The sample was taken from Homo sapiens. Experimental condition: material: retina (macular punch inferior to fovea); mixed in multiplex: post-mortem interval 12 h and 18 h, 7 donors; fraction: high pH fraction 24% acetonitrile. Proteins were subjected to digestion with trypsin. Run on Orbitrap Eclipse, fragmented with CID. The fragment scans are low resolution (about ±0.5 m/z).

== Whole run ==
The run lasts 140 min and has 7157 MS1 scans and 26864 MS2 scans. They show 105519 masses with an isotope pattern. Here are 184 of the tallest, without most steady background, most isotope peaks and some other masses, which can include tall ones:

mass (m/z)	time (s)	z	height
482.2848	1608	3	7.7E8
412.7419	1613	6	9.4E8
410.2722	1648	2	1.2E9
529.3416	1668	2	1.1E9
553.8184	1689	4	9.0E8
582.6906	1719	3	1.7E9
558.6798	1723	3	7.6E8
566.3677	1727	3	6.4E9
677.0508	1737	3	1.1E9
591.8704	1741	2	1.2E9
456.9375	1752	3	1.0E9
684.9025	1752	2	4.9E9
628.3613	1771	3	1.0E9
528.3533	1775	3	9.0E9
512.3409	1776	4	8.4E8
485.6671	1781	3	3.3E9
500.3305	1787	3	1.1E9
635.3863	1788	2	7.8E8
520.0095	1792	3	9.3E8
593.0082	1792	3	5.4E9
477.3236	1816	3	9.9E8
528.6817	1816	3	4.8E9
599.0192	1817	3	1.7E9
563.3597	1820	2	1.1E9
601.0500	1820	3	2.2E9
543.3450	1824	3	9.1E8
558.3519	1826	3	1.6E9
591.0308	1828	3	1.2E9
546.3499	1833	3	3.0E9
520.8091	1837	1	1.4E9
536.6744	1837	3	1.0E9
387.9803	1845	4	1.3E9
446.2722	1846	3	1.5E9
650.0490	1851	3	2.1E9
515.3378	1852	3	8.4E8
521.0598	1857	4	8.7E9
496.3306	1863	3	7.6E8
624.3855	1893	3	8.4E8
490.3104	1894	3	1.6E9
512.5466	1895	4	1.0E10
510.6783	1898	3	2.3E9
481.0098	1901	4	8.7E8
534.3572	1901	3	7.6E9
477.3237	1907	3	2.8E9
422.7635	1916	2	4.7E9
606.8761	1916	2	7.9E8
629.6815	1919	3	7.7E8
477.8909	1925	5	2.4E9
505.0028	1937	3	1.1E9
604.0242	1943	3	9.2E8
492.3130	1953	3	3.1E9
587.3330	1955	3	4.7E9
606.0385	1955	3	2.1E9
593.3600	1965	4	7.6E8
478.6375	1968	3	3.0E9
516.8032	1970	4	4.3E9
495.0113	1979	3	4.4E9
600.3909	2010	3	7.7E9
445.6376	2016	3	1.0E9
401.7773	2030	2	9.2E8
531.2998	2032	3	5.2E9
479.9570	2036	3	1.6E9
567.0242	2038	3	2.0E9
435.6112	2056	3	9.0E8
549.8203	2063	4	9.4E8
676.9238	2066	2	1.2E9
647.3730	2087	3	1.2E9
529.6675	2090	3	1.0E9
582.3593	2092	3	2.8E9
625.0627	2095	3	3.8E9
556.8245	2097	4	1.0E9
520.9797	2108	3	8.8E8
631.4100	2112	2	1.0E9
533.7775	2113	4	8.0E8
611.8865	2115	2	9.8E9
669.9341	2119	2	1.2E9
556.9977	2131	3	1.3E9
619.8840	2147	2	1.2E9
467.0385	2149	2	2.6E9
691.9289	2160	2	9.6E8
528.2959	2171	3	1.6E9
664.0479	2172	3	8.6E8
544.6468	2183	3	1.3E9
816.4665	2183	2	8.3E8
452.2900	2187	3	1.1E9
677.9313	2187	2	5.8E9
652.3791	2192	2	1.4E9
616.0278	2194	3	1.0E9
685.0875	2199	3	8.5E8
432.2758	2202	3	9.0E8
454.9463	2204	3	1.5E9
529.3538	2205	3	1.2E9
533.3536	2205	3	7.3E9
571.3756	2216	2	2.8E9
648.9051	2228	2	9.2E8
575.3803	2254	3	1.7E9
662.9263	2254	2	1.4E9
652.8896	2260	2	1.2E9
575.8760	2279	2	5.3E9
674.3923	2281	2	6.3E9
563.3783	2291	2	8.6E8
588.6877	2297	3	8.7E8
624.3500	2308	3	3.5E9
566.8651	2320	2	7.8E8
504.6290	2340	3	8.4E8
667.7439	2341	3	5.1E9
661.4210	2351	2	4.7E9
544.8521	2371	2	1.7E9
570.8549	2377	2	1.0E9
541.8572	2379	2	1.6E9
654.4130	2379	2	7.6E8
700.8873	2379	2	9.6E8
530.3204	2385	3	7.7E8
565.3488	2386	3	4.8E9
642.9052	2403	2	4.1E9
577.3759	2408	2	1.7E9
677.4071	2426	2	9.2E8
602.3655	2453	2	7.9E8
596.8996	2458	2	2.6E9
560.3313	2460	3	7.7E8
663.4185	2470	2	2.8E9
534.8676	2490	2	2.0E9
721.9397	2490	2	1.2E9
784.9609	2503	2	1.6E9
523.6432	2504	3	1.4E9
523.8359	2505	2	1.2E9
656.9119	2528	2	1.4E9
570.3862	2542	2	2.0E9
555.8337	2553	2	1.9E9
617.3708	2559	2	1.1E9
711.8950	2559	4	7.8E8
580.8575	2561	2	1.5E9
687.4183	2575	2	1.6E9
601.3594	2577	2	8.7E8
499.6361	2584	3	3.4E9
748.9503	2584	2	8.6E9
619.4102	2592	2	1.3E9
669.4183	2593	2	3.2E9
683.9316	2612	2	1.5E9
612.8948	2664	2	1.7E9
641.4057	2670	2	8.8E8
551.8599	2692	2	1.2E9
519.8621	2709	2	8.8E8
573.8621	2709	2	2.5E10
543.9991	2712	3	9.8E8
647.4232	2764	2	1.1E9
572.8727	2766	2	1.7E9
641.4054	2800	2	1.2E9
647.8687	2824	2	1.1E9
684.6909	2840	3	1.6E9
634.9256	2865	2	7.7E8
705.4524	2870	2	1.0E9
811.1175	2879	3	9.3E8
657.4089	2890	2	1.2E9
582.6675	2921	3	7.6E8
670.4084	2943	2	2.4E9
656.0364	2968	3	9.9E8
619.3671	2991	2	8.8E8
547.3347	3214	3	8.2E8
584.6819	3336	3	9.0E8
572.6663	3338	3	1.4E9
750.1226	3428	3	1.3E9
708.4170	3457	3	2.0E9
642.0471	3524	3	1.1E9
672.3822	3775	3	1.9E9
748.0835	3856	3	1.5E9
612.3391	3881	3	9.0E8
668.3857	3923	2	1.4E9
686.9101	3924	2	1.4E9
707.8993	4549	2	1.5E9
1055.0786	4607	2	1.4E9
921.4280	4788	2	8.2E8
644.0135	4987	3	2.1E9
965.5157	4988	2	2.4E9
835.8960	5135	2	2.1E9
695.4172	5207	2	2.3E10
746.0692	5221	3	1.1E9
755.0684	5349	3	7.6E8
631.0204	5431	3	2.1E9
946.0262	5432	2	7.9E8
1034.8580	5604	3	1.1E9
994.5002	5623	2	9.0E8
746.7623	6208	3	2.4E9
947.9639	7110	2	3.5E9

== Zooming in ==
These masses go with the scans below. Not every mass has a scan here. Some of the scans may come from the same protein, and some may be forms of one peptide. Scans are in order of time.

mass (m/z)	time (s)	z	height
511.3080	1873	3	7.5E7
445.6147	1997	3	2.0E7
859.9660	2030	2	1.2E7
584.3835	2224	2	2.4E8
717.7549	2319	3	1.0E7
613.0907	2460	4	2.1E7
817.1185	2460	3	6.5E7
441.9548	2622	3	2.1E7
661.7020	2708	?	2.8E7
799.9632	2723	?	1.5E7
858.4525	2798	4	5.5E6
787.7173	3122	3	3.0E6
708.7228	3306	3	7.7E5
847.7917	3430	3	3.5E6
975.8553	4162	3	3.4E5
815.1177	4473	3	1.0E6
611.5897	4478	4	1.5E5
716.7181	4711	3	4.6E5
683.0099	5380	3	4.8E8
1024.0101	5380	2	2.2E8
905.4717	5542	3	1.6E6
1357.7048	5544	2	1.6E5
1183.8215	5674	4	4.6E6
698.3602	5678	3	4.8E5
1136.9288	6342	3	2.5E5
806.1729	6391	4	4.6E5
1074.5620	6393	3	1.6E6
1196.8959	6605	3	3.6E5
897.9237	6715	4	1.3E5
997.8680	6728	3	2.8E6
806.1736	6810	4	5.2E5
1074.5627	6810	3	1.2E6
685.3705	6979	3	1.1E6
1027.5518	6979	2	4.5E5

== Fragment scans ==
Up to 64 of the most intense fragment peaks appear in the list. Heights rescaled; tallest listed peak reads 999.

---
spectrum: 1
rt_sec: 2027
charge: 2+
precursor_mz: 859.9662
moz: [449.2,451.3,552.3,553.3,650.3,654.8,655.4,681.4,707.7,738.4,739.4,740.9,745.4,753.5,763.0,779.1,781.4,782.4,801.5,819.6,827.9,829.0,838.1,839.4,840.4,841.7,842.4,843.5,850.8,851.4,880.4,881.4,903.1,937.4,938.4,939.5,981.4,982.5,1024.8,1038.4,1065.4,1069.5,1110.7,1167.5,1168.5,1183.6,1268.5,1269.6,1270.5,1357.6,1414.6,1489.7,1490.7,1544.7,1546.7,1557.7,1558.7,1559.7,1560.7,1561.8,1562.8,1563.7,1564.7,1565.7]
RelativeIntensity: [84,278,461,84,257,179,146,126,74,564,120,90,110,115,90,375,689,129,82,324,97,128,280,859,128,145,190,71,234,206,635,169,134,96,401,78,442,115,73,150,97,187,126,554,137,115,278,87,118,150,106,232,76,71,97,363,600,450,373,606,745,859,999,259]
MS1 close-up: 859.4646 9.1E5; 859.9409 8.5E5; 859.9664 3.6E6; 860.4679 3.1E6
Labelled peaks: 451.3 y1, 552.3 y2, 681.4 y3, 738.4 y4, 839.4 y5, 938.4 y6, 1069.5 y7, 1183.6 y8, 1270.5 y9, 1357.6 y10, 449.2 b2, 650.3 b4, 781.4 b5, 880.4 b6, 981.4 b7, 1038.4 b8, 1167.5 b9, 1268.5 b10, 850.8 parent-H2O 2+, 553.3 y2 13C, 739.4 y4 13C, 782.4 b5 13C, 840.4 y5 13C, 881.4 b6 13C, 939.5 y6 13C, 982.5 b7 13C, 1168.5 b9 13C, 1269.6 b10 13C
Proposed sequence: [TMTpro]-GSSNMVTGETK[TMTpro]
ID confidence: 99%

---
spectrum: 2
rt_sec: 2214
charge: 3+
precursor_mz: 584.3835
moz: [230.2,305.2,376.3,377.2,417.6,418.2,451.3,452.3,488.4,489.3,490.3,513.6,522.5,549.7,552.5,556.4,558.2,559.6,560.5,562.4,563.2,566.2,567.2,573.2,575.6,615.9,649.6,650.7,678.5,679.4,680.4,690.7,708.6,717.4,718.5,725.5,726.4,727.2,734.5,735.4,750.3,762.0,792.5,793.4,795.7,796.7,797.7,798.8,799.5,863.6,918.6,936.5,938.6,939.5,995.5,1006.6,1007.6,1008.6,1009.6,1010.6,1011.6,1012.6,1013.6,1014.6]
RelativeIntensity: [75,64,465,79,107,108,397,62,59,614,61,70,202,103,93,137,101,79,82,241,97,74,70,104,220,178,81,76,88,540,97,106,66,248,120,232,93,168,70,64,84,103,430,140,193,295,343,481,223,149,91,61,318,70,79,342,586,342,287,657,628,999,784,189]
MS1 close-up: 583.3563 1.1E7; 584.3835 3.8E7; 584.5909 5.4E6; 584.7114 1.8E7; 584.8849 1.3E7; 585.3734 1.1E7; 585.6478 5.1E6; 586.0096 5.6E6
Labelled peaks: none made
Proposed sequence: not identified

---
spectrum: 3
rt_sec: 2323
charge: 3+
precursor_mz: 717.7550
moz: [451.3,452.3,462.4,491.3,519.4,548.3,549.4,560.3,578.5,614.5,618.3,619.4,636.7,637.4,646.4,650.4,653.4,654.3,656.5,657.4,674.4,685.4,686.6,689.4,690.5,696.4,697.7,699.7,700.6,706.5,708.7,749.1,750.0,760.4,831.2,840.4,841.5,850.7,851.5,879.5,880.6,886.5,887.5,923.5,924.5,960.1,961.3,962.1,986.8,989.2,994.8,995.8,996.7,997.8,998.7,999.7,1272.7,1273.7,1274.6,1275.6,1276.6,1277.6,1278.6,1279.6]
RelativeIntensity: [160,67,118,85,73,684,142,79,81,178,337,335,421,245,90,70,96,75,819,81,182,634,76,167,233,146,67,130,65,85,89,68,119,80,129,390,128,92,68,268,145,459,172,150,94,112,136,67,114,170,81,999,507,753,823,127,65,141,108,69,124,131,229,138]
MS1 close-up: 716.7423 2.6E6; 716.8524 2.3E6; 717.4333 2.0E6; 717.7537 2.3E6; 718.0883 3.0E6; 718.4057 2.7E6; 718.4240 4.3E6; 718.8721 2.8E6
Labelled peaks: 451.3 y1, 653.4 y3, 879.5 y5, 656.5 y6 2+, 831.2 y9 2+, 491.3 b2, 840.4 b5, 1272.7 b6, 636.7 b6 2+, 685.4 b7 2+, 841.5 b5 13C
Proposed sequence: [TMTpro]-SVYADK[TMTpro]PETTK[TMTpro]
ID confidence: 99%

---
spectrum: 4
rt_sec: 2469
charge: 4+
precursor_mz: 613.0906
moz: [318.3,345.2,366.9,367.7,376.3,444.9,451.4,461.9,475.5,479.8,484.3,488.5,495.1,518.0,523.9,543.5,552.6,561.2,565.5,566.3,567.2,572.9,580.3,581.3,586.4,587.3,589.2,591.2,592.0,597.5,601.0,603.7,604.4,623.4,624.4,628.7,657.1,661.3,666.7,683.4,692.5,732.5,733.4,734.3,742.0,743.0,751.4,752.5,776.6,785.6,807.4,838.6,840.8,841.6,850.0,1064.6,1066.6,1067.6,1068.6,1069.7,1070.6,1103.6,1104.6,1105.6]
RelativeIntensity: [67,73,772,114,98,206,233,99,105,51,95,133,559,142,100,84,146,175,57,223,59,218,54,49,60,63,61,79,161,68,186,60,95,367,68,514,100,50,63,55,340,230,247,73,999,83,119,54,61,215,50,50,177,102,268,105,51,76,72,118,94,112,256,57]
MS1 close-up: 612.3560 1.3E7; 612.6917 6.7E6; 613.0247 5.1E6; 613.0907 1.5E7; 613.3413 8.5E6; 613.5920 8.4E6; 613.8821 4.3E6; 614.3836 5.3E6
Labelled peaks: 451.4 y1, 566.3 y2, 623.4 y3, 751.4 y4, 376.3 y4 2+, 484.3 y6 2+, 1066.6 y7, 572.9 b4 2+, 657.1 b6 2+, 692.5 b7 2+, 742.0 b8 2+, 785.6 b9 2+, 850.0 b10 2+, 683.4 b7-H2O 2+, 567.2 y2 13C, 624.4 y3 13C, 752.5 y4 13C
Proposed sequence: [TMTpro]-DK[TMTpro]YEPAAVSEQGDK[TMTpro]
ID confidence: 99%

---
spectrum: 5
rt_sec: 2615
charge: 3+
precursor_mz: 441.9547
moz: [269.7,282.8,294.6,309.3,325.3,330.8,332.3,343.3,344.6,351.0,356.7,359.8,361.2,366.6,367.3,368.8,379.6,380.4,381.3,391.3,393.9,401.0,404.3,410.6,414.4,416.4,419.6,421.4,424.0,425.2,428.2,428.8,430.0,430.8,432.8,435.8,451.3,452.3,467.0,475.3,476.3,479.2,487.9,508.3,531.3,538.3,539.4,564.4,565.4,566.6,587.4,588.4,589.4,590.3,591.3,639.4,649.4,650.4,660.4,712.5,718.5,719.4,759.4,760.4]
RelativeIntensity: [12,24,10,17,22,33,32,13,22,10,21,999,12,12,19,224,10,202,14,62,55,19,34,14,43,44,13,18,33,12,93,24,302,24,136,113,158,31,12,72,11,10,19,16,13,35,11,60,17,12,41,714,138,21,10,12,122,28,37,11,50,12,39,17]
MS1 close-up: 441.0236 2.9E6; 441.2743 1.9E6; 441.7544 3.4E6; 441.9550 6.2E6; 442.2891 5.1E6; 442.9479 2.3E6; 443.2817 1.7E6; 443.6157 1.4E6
Labelled peaks: 451.3 y1, 538.3 y2, 368.8 y4 2+, 475.3 b2, 588.4 b3, 393.9 b5 2+, 359.8 y4-H2O 2+, 428.2 b6-H2O 2+, 435.8 parent-H2O 3+, 452.3 y1 13C, 476.3 b2 13C, 539.4 y2 13C, 589.4 b3 13C
Proposed sequence: [TMTpro]-AVLPTSK[TMTpro]
ID confidence: 75%

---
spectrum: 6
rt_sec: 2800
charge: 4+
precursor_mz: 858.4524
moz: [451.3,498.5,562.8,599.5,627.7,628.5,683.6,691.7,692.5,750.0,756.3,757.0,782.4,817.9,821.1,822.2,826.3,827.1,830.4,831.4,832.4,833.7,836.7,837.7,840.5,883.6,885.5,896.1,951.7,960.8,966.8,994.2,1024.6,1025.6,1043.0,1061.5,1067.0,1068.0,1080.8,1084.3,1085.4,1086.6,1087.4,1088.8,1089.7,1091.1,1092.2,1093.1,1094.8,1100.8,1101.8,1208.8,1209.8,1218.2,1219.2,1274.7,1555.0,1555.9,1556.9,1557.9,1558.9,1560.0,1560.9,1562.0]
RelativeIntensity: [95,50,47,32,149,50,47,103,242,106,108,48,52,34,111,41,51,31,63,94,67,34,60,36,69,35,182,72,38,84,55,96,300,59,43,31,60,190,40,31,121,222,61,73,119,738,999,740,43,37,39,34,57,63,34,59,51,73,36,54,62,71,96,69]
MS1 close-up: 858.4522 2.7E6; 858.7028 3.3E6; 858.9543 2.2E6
Labelled peaks: 451.3 y1, 883.6 y2, 599.5 y5 2+, 750.0 y8 2+, 831.4 y9 2+, 896.1 y10 2+, 960.8 y11 2+, 1089.7 y13 2+, 562.8 b4 2+, 691.7 b6 2+, 756.3 b7 2+, 821.1 b8 2+, 885.5 b9 2+, 1024.6 b11 2+, 1218.2 b15 2+, 994.2 b17 3+, 627.7 b5 2+ or y6 2+
Proposed sequence: [TMTpro]-K[TMTpro]EEEEEEEEYDEGSNLK[TMTpro]K[TMTpro]
ID confidence: 99%

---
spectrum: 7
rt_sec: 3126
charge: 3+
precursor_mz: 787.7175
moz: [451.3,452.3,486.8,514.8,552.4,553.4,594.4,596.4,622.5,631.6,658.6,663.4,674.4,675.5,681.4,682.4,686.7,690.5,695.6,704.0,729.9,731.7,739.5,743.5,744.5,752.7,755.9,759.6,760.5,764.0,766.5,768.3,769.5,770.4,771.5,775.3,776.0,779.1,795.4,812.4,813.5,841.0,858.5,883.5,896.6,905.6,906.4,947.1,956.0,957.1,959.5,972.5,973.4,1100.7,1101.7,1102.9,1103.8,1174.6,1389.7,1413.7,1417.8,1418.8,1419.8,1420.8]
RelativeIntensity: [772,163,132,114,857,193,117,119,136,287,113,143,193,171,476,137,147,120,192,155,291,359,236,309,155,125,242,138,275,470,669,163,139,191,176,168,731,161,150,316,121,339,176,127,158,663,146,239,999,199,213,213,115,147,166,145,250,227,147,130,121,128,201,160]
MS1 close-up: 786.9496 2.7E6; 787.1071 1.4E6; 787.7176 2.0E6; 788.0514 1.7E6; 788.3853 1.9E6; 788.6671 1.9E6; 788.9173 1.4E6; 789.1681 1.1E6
Labelled peaks: 451.3 y1, 552.4 y2, 681.4 y3, 812.4 y4, 972.5 y5, 486.8 y5 2+, 594.4 y7 2+, 658.6 y8 2+, 752.7 y10 2+, 883.5 y12 2+, 596.4 b2, 743.5 b3, 858.5 b4, 959.5 b5, 1174.6 b7, 631.6 b8 2+, 1389.7 b9, 695.6 b9 2+, 775.3 b10 2+, 841.0 b11 2+, 905.6 b12 2+, 956.0 b13 2+, 663.4 y3-H2O, 795.4 y4-NH3, 622.5 b8-H2O 2+, 766.5 b10-H2O 2+, 896.6 b12-H2O 2+, 947.1 b13-H2O 2+, 452.3 y1 13C, 553.4 y2 13C, 682.4 y3 13C, 744.5 b3 13C, 813.5 y4 13C, 973.4 y5 13C
Proposed sequence: [TMTpro]-QYFDTSQSQC[Carbamidomethyl]METK[TMTpro]
ID confidence: 99%

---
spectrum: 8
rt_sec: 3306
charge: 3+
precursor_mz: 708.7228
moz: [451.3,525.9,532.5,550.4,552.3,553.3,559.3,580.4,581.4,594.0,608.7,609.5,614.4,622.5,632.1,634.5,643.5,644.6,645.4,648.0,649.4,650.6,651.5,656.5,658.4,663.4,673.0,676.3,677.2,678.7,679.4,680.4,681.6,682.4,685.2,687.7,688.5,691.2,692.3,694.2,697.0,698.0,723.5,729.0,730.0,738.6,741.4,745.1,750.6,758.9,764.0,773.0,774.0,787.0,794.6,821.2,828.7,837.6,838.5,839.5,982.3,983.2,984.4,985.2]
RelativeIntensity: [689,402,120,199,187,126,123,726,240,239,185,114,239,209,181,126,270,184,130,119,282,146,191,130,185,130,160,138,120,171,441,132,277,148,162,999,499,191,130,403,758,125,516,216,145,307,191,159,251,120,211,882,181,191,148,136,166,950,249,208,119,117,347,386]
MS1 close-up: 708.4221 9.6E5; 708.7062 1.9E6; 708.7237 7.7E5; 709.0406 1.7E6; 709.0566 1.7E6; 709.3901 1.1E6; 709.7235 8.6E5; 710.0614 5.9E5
Relative to scan 1, this peptide measures about 405.23 Da heavier. Shared peaks include scan 1's y1, y2, y3 and y4.
Labelled peaks: 451.3 y1, 552.3 y2, 681.6 y3, 738.6 y4, 687.7 y10 2+, 594.0 b8 2+, 643.5 b9 2+, 694.2 b10 2+, 787.0 b12 2+, 837.6 b13 2+, 682.4 y3 13C
Proposed sequence: [TMTpro]-ILYGSSNM[Oxidation]VTGETK[TMTpro]
ID confidence: 99%

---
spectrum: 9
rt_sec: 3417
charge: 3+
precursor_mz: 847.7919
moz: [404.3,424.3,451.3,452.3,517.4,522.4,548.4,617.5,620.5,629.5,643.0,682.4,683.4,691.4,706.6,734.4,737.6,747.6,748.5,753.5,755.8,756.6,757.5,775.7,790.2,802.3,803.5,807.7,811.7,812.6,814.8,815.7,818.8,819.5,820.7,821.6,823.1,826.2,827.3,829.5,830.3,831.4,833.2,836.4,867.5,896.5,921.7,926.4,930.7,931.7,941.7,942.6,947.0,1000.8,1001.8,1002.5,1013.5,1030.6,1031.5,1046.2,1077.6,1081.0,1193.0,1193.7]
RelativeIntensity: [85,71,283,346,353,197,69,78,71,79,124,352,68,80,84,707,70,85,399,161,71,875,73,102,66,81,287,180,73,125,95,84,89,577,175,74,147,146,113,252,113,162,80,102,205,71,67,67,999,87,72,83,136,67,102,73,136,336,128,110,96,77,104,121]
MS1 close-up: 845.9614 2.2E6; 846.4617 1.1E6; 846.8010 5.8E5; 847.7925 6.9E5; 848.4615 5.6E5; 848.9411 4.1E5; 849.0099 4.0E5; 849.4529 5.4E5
Labelled peaks: 451.3 y1, 522.4 y2, 682.4 y3, 753.5 y4, 867.5 y5, 1030.6 y6, 629.5 y8 2+, 404.3 b1, 517.4 b2, 643.0 b9 2+, 756.6 b11 2+, 930.7 b14 2+, 1046.2 b16 2+, 747.6 b11-H2O 2+, 921.7 b14-H2O 2+, 1013.5 y6-NH3 or y15 2+, 683.4 y3 13C, 1031.5 y6 13C
Proposed sequence: [TMTpro]-VLPPNTTQEQVYNAC[Carbamidomethyl]AK[TMTpro]
ID confidence: 99%

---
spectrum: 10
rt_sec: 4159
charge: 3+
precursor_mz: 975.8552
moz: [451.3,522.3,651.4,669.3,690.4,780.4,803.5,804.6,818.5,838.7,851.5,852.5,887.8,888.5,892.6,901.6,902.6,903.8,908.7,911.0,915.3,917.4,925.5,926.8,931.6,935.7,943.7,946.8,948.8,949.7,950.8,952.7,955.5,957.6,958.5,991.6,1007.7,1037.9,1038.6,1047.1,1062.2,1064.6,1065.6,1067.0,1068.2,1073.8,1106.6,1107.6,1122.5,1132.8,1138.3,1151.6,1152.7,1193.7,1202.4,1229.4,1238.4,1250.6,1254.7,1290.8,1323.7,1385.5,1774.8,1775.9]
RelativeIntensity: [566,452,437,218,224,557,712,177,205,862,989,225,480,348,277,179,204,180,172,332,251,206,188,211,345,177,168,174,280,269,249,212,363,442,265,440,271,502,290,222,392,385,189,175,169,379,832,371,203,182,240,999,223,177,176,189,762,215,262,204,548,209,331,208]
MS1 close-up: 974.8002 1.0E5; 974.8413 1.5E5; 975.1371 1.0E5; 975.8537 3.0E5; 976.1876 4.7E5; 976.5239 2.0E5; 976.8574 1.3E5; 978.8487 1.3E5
Labelled peaks: 451.3 y1, 522.3 y2, 651.4 y3, 780.4 y4, 851.5 y5, 1007.7 y7, 1064.6 y8, 1151.6 y9, 1250.6 y10, 818.5 y14 2+, 1062.2 y19 2+, 1254.7 y23 2+, 690.4 b4, 803.5 b5, 991.6 b7, 1106.6 b8, 1290.8 b10, 838.7 b14 2+, 1774.8 b15, 887.8 b15 2+, 931.6 b16 2+, 1037.9 b19 2+, 1073.8 b20 2+, 1138.3 b21 2+, 1238.4 b23 2+, 901.6 y16-H2O 2+, 1193.7 b22-H2O 2+, 1229.4 b23-H2O 2+, 804.6 b5 13C, 852.5 y5 13C, 1065.6 y8 13C, 1107.6 b8 13C, 1152.7 y9 13C, 1775.9 b15 13C
Proposed sequence: [TMTpro]-ISGQIGMDPSSGQLVSGGVAEEAK[TMTpro]
ID confidence: 99%

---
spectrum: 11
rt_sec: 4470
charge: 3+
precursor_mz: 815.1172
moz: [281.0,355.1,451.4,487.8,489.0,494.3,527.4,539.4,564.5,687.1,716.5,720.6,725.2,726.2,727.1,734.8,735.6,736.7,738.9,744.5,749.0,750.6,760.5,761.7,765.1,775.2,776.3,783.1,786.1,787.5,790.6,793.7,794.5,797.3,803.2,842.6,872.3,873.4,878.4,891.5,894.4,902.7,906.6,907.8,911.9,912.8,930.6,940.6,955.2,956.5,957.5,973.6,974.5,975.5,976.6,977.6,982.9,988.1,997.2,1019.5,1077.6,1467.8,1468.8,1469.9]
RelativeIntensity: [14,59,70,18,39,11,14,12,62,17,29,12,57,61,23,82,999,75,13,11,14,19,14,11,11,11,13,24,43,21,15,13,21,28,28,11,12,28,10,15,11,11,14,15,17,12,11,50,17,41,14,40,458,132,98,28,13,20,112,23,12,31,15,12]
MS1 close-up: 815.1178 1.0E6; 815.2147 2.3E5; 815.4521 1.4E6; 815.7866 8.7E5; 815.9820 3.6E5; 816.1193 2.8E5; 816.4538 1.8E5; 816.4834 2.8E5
Labelled peaks: 451.4 y1, 564.5 y2, 976.6 y5, 489.0 y5 2+, 735.6 y10 2+, 786.1 y11 2+, 873.4 b6, 974.5 b7, 1467.8 b12, 734.8 b12 2+, 783.1 b13 2+, 940.6 b15 2+, 997.2 b16 2+, 956.5 b7-H2O, 988.1 b16-H2O 2+, 957.5 b7-H2O 13C, 975.5 b7 13C, 977.6 y5 13C, 1468.8 b12 13C
Proposed sequence: [TMTpro]-DGPN[Deamidated]ALTPPPTTPEWIK[TMTpro]
ID confidence: 90%

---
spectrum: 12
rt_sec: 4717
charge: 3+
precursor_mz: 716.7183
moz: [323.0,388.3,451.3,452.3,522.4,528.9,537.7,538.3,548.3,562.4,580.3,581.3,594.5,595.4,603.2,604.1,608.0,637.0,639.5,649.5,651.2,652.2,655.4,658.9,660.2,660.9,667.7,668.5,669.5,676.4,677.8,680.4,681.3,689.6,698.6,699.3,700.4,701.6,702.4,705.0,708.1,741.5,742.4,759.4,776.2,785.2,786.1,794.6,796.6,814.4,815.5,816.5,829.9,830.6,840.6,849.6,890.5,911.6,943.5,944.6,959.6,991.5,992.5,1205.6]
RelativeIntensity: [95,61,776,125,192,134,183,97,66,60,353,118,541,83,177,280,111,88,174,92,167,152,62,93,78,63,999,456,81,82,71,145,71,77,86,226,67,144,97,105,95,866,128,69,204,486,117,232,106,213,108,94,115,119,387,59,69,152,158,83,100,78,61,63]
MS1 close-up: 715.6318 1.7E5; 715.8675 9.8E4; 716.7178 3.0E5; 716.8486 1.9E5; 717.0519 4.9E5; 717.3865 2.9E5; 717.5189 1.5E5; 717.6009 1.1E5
Labelled peaks: 451.3 y1, 580.3 y2, 814.4 y4, 943.5 y5, 528.9 y6 2+, 680.4 b3, 890.5 b5, 991.5 b6, 1205.6 b8, 603.2 b8 2+, 667.7 b9 2+, 741.5 b10 2+, 785.2 b11 2+, 849.6 b12 2+, 562.4 y2-H2O, 759.4 b4-H2O, 594.5 b8-H2O 2+, 658.9 b9-H2O 2+, 840.6 b12-H2O 2+, 452.3 y1 13C, 581.3 y2 13C, 681.3 b3 13C, 815.5 y4 13C, 944.6 y5 13C, 992.5 b6 13C
Proposed sequence: [TMTpro]-DMEPLTTLEFSEK[TMTpro]
ID confidence: 99%

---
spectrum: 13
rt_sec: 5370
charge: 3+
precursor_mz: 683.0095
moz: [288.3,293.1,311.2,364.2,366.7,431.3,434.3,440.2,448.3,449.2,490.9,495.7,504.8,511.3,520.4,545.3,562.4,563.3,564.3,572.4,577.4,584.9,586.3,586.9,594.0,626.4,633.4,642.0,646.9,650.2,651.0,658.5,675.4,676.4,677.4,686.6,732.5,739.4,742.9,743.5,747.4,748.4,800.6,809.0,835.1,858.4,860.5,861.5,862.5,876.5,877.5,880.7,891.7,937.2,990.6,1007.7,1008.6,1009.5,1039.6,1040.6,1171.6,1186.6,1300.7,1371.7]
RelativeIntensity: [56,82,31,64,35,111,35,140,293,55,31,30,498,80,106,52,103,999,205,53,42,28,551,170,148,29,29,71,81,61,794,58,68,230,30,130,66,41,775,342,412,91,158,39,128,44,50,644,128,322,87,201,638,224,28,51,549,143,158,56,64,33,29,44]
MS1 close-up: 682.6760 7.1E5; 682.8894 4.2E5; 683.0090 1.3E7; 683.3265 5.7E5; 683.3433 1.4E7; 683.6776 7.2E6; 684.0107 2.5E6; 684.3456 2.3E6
Labelled peaks: 288.3 y2, 448.3 y3, 563.3 y4, 676.4 y5, 747.4 y6, 876.5 y7, 1039.6 y8, 520.4 y8 2+, 1186.6 y9, 594.0 y9 2+, 743.5 y12 2+, 434.3 b1, 562.4 b2, 675.4 b3, 732.5 b4, 861.5 b5, 1008.6 b6, 504.8 b6 2+, 1171.6 b7, 586.3 b7 2+, 1300.7 b8, 651.0 b8 2+, 1371.7 b9, 686.6 b9 2+, 742.9 b10 2+, 800.6 b11 2+, 880.7 b12 2+, 937.2 b13 2+, 858.4 y7-H2O, 511.3 y8-H2O 2+, 584.9 y9-H2O 2+, 990.6 b6-H2O, 577.4 b7-H2O 2+, 642.0 b8-H2O 2+, 431.3 y3-NH3 or b5 2+, 449.2 y3 13C, 564.3 y4 13C, 748.4 y6 13C, 862.5 b5 13C, 877.5 y7 13C, 1009.5 b6 13C, 1040.6 y8 13C
Proposed sequence: [TMTpro]-EQLGEFYEALDC[Carbamidomethyl]LR
ID confidence: 99%

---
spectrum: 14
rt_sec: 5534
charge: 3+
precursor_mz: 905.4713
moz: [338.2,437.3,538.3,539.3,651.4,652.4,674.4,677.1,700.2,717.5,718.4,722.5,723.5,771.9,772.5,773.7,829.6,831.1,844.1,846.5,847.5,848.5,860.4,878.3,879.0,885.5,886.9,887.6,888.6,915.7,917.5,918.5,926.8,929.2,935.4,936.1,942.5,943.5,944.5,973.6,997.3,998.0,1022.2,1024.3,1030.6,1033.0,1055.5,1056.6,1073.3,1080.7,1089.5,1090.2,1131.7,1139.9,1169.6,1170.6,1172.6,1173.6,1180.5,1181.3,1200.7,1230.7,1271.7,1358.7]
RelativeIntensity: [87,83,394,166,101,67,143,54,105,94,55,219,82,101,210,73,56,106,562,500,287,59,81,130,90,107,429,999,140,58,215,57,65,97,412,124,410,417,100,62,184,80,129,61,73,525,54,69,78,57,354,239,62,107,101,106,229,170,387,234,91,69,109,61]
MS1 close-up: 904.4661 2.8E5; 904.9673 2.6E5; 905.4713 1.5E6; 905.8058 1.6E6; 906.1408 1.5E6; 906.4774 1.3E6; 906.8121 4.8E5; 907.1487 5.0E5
Labelled peaks: 338.2 y2, 437.3 y3, 538.3 y4, 651.4 y5, 722.5 y6, 885.5 y7, 942.5 y8, 1055.5 y9, 1169.6 y10, 771.9 y13 2+, 935.4 y16 2+, 717.5 b4, 846.5 b5, 943.5 b6, 1172.6 b8, 700.2 b10 2+, 997.3 b15 2+, 1089.5 b17 2+, 1139.9 b18 2+, 1030.6 a7, 886.9 b13 2+ or y15 2+, 539.3 y4 13C, 718.4 b4 13C, 847.5 b5 13C, 944.5 b6 13C, 1173.6 b8 13C
Proposed sequence: [TMTpro]-ALEVEPDNPEFNIGYAITVYR
ID confidence: 99%

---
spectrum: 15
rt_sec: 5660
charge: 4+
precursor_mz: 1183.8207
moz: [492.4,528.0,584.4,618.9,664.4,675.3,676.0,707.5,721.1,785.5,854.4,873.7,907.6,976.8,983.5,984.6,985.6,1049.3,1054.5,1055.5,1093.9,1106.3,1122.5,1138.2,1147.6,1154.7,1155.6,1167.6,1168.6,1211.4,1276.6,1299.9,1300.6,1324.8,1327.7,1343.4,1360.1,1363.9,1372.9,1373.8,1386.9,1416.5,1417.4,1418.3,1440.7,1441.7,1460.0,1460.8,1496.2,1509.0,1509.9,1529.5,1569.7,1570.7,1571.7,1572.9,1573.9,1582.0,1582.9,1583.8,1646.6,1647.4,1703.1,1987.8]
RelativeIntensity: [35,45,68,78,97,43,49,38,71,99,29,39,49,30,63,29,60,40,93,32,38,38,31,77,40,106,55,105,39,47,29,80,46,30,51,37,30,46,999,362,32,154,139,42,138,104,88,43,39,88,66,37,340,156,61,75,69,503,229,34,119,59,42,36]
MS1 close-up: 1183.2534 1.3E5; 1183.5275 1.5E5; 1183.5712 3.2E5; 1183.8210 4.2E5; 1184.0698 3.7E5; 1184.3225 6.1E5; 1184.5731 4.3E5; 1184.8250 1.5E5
Labelled peaks: 1106.3 y18 2+, 1154.7 y19 2+, 1372.9 y23 2+, 1416.5 y24 2+, 1460.0 y25 2+, 1582.0 y27 2+, 1646.6 y28 2+, 1703.1 y29 2+, 707.5 b4, 854.4 b5, 983.5 b6, 1054.5 b7, 1167.6 b8, 1327.7 b9, 664.4 b9 2+, 1440.7 b10, 1569.7 b11, 785.5 b11 2+, 1987.8 b15, 984.6 b6 13C, 1055.5 b7 13C, 1168.6 b8 13C, 1570.7 b11 13C
Proposed sequence: [TMTpro]-ADDTFEALC[Carbamidomethyl]IEPFSSPPELPDVM[Oxidation]K[TMTpro]PQDSGSSANEQAVQ picked at isotope +1
ID confidence: 85%

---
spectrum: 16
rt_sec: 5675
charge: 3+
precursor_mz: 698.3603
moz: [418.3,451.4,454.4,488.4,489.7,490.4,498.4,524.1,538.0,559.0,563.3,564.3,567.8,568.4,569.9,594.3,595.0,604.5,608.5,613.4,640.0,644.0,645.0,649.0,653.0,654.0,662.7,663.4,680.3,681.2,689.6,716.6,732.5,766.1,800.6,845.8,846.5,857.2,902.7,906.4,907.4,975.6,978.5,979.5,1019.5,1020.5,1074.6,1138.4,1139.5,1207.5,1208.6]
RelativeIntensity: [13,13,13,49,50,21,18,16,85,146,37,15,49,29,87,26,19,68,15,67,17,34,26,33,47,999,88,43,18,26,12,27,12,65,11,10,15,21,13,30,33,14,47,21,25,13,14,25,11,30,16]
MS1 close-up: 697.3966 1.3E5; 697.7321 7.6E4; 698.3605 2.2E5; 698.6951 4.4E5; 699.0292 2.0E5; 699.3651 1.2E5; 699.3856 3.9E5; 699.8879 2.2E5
Labelled peaks: 563.3 y4, 662.7 y5, 906.4 y7, 1019.5 y8, 538.0 b7 2+, 594.3 b8 2+, 716.6 b10 2+, 766.1 b11 2+, 564.3 y4 13C, 1020.5 y8 13C
Proposed sequence: [TMTpro]-AWGLNEVLDEVC[Carbamidomethyl]LDR
ID confidence: 90%

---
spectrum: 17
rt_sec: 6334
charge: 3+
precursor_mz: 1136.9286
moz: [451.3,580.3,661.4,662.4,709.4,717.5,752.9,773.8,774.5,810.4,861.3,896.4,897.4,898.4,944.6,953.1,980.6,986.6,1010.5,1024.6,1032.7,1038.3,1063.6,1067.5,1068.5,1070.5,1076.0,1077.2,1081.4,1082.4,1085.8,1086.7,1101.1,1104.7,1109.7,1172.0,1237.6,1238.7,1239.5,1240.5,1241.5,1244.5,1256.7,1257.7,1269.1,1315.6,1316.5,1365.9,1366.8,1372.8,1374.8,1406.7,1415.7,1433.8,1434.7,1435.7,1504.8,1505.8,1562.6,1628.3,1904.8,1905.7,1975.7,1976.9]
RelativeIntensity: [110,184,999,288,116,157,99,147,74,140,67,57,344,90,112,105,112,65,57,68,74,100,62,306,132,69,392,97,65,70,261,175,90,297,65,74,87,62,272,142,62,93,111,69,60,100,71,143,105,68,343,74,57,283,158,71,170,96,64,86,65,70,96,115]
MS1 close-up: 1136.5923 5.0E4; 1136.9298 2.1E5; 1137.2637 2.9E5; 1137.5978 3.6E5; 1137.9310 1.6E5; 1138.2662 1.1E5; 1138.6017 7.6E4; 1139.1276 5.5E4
Labelled peaks: 451.3 y1, 580.3 y2, 709.4 y3, 810.4 y4, 897.4 y5, 1010.5 y6, 1067.5 y7, 1237.6 y9, 1433.8 y11, 717.5 y11 2+, 1504.8 y12, 752.9 y12 2+, 980.6 y16 2+, 1085.8 y18 2+, 1374.8 y23 2+, 661.4 b3, 1239.5 b8, 1562.6 b11, 896.4 b13 2+, 1904.8 b14, 953.1 b14 2+, 1256.7 b21 2+, 1365.9 y23-H2O 2+, 662.4 b3 13C, 898.4 y5 13C, 1068.5 y7 13C, 1238.7 y9 13C, 1240.5 b8 13C, 1434.7 y11 13C, 1505.8 y12 13C, 1905.7 b14 13C
Proposed sequence: [TMTpro]-NLEPC[Trioxidation]DNTPIIDNIAPVVAGISTEEK[TMTpro]
ID confidence: 80%

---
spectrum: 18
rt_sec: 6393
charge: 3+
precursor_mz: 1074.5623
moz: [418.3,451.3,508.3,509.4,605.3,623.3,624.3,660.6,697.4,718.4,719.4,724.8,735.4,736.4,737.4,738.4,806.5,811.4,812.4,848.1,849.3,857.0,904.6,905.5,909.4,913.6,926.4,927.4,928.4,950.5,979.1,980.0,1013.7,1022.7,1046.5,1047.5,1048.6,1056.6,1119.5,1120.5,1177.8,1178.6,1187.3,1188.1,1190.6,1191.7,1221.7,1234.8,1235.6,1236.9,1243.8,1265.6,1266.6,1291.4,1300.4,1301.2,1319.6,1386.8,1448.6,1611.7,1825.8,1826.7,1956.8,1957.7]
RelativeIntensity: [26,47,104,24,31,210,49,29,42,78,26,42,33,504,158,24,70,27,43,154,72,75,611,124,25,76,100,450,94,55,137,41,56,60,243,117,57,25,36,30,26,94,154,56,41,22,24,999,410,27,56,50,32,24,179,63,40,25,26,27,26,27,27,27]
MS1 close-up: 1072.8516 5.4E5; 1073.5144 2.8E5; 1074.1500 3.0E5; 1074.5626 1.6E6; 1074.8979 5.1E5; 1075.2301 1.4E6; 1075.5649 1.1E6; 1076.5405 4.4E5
Labelled peaks: 451.3 y1, 508.3 y2, 623.3 y3, 736.4 y4, 950.5 y6, 1178.6 y8, 1265.6 y9, 1119.5 b8, 1190.6 b9, 1319.6 b10, 1448.6 b11, 1611.7 b12, 857.0 b13 2+, 1825.8 b14, 913.6 b14 2+, 1956.8 b15, 979.1 b15 2+, 1187.3 b19 2+, 1243.8 b20 2+, 1300.4 b21 2+, 605.3 y3-H2O, 718.4 y4-H2O, 848.1 b13-H2O 2+, 904.6 b14-H2O 2+, 1234.8 b20-H2O 2+, 509.4 y2 13C, 624.3 y3 13C, 737.4 y4 13C, 1120.5 b8 13C, 1191.7 b9 13C, 1266.6 y9 13C, 1826.7 b14 13C, 1957.7 b15 13C
Proposed sequence: [TMTpro]-AQNSTELAAEEYTLMSIDTIIN[Deamidated]GK[TMTpro]
ID confidence: 98%

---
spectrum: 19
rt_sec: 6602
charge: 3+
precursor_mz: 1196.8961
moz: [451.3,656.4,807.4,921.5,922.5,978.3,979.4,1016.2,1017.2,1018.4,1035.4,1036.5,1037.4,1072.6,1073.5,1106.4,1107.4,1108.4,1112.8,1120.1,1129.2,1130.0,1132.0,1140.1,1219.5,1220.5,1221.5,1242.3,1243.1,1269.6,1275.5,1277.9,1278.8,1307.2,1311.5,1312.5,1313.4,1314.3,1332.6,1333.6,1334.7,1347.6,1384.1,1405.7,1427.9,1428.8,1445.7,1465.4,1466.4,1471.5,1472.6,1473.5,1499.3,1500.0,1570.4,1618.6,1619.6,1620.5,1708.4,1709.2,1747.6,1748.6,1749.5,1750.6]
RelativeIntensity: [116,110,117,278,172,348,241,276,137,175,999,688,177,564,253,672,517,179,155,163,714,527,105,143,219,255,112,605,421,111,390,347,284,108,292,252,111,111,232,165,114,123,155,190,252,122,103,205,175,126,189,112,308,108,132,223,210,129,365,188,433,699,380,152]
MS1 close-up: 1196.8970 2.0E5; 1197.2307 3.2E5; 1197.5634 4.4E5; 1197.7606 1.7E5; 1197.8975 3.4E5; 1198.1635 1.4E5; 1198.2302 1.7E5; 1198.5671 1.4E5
Labelled peaks: 807.4 y6, 978.3 y8, 1035.4 y9, 1106.4 y10, 1219.5 y11, 1332.6 y12, 1445.7 y13, 921.5 y17 2+, 1311.5 b9, 1471.5 b10, 1618.6 b11, 1747.6 b12, 1016.2 b15 2+, 1072.6 b16 2+, 1129.2 b17 2+, 1242.3 b19 2+, 1277.9 b20 2+, 1465.4 b24 2+, 1018.4 y9-NH3, 1120.1 b17-H2O 2+, 979.4 y8 13C, 1036.5 y9 13C, 1107.4 y10 13C, 1312.5 b9 13C, 1333.6 y12 13C, 1619.6 b11 13C
Proposed sequence: [TMTpro]-N[Deamidated]GM[Oxidation]QGDC[Carbamidomethyl]NLC[Carbamidomethyl]FEPDALLLIAGGNFEDQLR
ID confidence: 70%
Also possible: [TMTpro]-NGM[Oxidation]QGDC[Carbamidomethyl]N[Deamidated]LC[Carbamidomethyl]FEPDALLLIAGGNFEDQLR - 15%
These differ only in where the modification sits.

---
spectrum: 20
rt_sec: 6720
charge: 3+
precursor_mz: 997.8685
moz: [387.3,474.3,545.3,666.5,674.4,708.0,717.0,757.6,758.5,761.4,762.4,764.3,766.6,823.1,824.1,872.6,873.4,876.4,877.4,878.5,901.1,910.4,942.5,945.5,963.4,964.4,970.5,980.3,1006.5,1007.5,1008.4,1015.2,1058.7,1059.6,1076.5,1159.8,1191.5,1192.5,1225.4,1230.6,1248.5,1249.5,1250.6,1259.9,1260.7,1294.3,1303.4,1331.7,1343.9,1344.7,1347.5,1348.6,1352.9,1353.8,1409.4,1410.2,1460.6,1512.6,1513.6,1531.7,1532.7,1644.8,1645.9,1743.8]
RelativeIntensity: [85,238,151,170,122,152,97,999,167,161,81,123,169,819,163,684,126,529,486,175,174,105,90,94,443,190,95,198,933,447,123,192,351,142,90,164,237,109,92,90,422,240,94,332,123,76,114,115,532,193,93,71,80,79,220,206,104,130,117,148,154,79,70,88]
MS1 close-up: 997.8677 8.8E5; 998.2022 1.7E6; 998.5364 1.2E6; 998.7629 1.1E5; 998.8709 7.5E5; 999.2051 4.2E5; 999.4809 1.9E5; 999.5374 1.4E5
Labelled peaks: 387.3 y3, 474.3 y4, 545.3 y5, 674.4 y6, 761.4 y7, 876.4 y8, 963.4 y9, 1076.5 y10, 1191.5 y11, 1248.5 y12, 1347.5 y13, 1460.6 y14, 764.3 b4, 1006.5 b6, 1331.7 b9, 666.5 b9 2+, 717.0 b10 2+, 1531.7 b11, 1644.8 b12, 823.1 b12 2+, 1743.8 b13, 872.6 b13 2+, 901.1 b14 2+, 1015.2 b16 2+, 1058.7 b17 2+, 1159.8 b19 2+, 1259.9 b21 2+, 1303.4 b22 2+, 1352.9 b23 2+, 1409.4 b24 2+, 1294.3 b22-H2O 2+, 1343.9 b23-H2O 2+, 945.5 y18 2+ or y9-H2O, 762.4 y7 13C, 964.4 y9 13C, 1007.5 b6 13C, 1192.5 y11 13C, 1249.5 y12 13C, 1348.6 y13 13C, 1532.7 b11 13C, 1645.9 b12 13C
Proposed sequence: [TMTpro]-M[Oxidation]VNVLEPDITVIVGDLSDSEASVLR
ID confidence: 99%

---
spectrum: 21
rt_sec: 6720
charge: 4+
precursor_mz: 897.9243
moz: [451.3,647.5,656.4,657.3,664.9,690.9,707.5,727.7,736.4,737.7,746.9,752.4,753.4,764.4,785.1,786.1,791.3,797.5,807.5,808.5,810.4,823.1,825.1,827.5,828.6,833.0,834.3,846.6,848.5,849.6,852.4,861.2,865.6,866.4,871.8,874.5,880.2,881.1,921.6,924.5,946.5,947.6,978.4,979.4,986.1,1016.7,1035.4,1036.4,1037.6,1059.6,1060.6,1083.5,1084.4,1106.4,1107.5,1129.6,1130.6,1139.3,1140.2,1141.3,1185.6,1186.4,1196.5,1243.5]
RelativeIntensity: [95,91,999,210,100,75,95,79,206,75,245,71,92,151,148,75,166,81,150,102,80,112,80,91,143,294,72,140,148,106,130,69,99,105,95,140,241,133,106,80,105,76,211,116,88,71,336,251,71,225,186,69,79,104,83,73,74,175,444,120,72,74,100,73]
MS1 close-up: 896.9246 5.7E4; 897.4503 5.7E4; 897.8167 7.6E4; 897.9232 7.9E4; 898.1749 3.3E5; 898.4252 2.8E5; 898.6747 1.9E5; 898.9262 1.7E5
Labelled peaks: 807.5 y6, 978.4 y8, 1035.4 y9, 1106.4 y10, 986.1 y18 2+, 1059.6 y19 2+, 1196.5 y21 2+, 752.4 b4, 924.5 b6, 1084.4 b7, 656.4 b9 2+, 1185.6 b18 2+, 1130.6 y20-H2O 2+, 791.3 b5-H2O, 921.6 y17 2+ or y7, 979.4 y8 13C, 1036.4 y9 13C, 1107.5 y10 13C
Proposed sequence: [TMTpro]-N[Deamidated]GM[Oxidation]QGDC[Carbamidomethyl]NLC[Carbamidomethyl]FEPDALLLIAGGNFEDQLR
ID confidence: 80%

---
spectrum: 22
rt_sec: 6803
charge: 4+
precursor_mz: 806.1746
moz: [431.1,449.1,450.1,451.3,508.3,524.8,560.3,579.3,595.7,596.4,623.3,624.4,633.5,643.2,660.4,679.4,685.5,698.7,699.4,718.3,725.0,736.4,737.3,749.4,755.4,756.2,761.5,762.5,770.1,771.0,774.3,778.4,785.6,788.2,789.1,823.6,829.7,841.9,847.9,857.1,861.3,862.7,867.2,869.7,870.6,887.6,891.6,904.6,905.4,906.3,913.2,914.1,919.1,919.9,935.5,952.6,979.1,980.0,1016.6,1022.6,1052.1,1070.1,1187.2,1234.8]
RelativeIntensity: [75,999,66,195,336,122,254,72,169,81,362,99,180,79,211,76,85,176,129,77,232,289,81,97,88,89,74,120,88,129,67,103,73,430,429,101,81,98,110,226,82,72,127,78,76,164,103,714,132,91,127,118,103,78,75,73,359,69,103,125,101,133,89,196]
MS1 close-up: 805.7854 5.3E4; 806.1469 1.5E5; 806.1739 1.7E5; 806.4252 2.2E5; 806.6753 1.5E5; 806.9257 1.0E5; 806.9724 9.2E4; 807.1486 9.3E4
The same neutral mass as scan 18, in a different charge state, but 7 min later. The peaks in common include that scan's b13 2+, b15 2+, b19 2+, y1, y2, y3 and y4.
Labelled peaks: 451.3 y1, 508.3 y2, 623.3 y3, 736.4 y4, 633.5 y9 2+, 755.4 y11 2+, 887.6 y13 2+, 1016.6 y15 2+, 1052.1 y16 2+, 935.5 b6, 857.1 b13 2+, 979.1 b15 2+, 1022.6 b16 2+, 1187.2 b19 2+, 718.3 y4-H2O, 847.9 b13-H2O 2+, 904.6 b14-H2O 2+, 1070.1 b17-H2O 2+, 1234.8 b20-H2O 2+, 778.4 a5, 624.4 y3 13C, 737.3 y4 13C
Proposed sequence: [TMTpro]-AQNSTELAAEEYTLMSIDTIIN[Deamidated]GK[TMTpro]
ID confidence: 90%

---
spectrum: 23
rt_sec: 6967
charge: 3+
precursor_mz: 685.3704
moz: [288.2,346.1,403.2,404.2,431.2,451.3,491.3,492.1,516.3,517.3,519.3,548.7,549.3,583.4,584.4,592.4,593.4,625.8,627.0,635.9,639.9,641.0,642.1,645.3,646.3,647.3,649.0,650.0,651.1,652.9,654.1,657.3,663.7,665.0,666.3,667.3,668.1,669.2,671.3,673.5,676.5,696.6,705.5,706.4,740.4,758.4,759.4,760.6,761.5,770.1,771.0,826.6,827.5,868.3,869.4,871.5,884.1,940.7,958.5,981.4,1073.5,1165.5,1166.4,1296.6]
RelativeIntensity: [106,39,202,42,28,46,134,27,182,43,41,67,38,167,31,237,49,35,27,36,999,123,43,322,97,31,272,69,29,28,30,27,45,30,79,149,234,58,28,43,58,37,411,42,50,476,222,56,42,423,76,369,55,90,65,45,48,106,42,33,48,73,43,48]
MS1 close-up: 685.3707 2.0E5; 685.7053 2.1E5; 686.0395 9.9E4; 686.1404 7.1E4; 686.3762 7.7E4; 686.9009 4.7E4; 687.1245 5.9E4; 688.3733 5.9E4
Labelled peaks: 288.2 y2, 403.2 y3, 516.3 y4, 645.3 y5, 758.4 y6, 871.5 y7, 958.5 y8, 1073.5 y9, 519.3 b2, 666.3 b3, 868.3 b5, 981.4 b6, 592.4 b8 2+, 1296.6 b9, 649.0 b9 2+, 705.5 b10 2+, 770.1 b11 2+, 826.6 b12 2+, 884.1 b13 2+, 940.7 b14 2+, 740.4 y6-H2O, 583.4 b8-H2O 2+, 639.9 b9-H2O 2+, 491.3 a2, 404.2 y3 13C, 517.3 y4 13C, 646.3 y5 13C, 759.4 y6 13C, 869.4 b5 13C
Proposed sequence: [TMTpro]-DVFSDLDSLIELDLR
ID confidence: 99%

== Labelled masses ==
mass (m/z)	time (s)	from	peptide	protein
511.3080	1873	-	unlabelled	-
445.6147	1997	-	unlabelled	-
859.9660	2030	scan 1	[TMTpro]-GSSNMVTGETK[TMTpro]	VAT1L
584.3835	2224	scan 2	unlabelled	-
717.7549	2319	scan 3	[TMTpro]-SVYADK[TMTpro]PETTK[TMTpro]	ORM1
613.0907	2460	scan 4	[TMTpro]-DK[TMTpro]YEPAAVSEQGDK[TMTpro]	ATP1A1
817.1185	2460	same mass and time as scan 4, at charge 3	[TMTpro]-DK[TMTpro]YEPAAVSEQGDK[TMTpro]	ATP1A1
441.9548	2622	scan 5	[TMTpro]-AVLPTSK[TMTpro] (uncertain)	-
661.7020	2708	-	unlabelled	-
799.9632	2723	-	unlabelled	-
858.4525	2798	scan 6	[TMTpro]-K[TMTpro]EEEEEEEEYDEGSNLK[TMTpro]K[TMTpro]	MLEC
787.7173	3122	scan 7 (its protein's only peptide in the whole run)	[TMTpro]-QYFDTSQSQC[Carbamidomethyl]METK[TMTpro]	SLC39A12 (rests on one peptide)
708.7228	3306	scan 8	[TMTpro]-ILYGSSNM[Oxidation]VTGETK[TMTpro]	VAT1L
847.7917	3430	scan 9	[TMTpro]-VLPPNTTQEQVYNAC[Carbamidomethyl]AK[TMTpro]	KIF5C
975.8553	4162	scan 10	[TMTpro]-ISGQIGMDPSSGQLVSGGVAEEAK[TMTpro]	RIDA
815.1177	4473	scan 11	[TMTpro]-DGPN[Deamidated]ALTPPPTTPEWIK[TMTpro]	ATP1A1
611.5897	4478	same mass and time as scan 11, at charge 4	[TMTpro]-DGPN[Deamidated]ALTPPPTTPEWIK[TMTpro]	ATP1A1
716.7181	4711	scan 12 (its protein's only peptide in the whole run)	[TMTpro]-DMEPLTTLEFSEK[TMTpro]	PTPRD (rests on one peptide)
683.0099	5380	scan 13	[TMTpro]-EQLGEFYEALDC[Carbamidomethyl]LR	ORM1
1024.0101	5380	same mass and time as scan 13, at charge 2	[TMTpro]-EQLGEFYEALDC[Carbamidomethyl]LR	ORM1
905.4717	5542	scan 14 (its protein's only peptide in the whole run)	[TMTpro]-ALEVEPDNPEFNIGYAITVYR	IFIT5 (rests on one peptide)
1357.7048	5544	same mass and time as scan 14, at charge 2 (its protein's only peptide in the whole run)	[TMTpro]-ALEVEPDNPEFNIGYAITVYR	IFIT5 (rests on one peptide)
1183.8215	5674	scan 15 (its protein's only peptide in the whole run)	[TMTpro]-ADDTFEALC[Carbamidomethyl]IEPFSSPPELPDVM[Oxidation]K[TMTpro]PQDSGSSANEQAVQ picked at isotope +1	ELOB (rests on one peptide)
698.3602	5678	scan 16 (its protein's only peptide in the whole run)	[TMTpro]-AWGLNEVLDEVC[Carbamidomethyl]LDR	WDR7 (rests on one peptide)
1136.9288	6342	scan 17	[TMTpro]-NLEPC[Trioxidation]DNTPIIDNIAPVVAGISTEEK[TMTpro] (uncertain)	KIF5C, if the peptide is right
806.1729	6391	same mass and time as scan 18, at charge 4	[TMTpro]-AQNSTELAAEEYTLMSIDTIIN[Deamidated]GK[TMTpro]	GCLC
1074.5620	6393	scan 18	[TMTpro]-AQNSTELAAEEYTLMSIDTIIN[Deamidated]GK[TMTpro]	GCLC
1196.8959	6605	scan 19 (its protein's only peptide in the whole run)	[TMTpro]-N[Deamidated]GM[Oxidation]QGDC[Carbamidomethyl]NLC[Carbamidomethyl]FEPDALLLIAGGNFEDQLR (site uncertain)	SLC39A12 (rests on one peptide)
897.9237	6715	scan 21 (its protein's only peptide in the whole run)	[TMTpro]-N[Deamidated]GM[Oxidation]QGDC[Carbamidomethyl]NLC[Carbamidomethyl]FEPDALLLIAGGNFEDQLR (uncertain)	SLC39A12, if the peptide is right (rests on one peptide)
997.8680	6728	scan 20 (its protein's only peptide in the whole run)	[TMTpro]-M[Oxidation]VNVLEPDITVIVGDLSDSEASVLR	TMPPE (rests on one peptide)
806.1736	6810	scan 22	[TMTpro]-AQNSTELAAEEYTLMSIDTIIN[Deamidated]GK[TMTpro]	GCLC
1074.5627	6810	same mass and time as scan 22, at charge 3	[TMTpro]-AQNSTELAAEEYTLMSIDTIIN[Deamidated]GK[TMTpro]	GCLC
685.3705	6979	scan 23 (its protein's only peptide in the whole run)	[TMTpro]-DVFSDLDSLIELDLR	LGI2 (rests on one peptide)
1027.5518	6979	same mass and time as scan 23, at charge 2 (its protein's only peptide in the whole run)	[TMTpro]-DVFSDLDSLIELDLR	LGI2 (rests on one peptide)

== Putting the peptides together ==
- Scans 1 and 8: 2 peptides of Synaptic vesicle membrane protein VAT-1 homolog-like (VAT1L, Q9HCJ6). These scans cover residues 273-286 of its 419 residues.
- Scans 3 and 13: 2 peptides of Alpha-1-acid glycoprotein 1 (ORM1, P02763). These scans cover residues 143-167 of its 201 residues.
- Scans 4 and 11: 2 peptides of Sodium/potassium-transporting ATPase subunit alpha-1 (ATP1A1, P05023). These scans cover residues 8-21 and 75-91 of its 1023 residues.
- Scans 7 and 19: 2 peptides of Zinc transporter ZIP12 (SLC39A12, Q504Y0). These scans cover residues 79-107 and 173-186 of its 691 residues. Scan 21 may belong here too.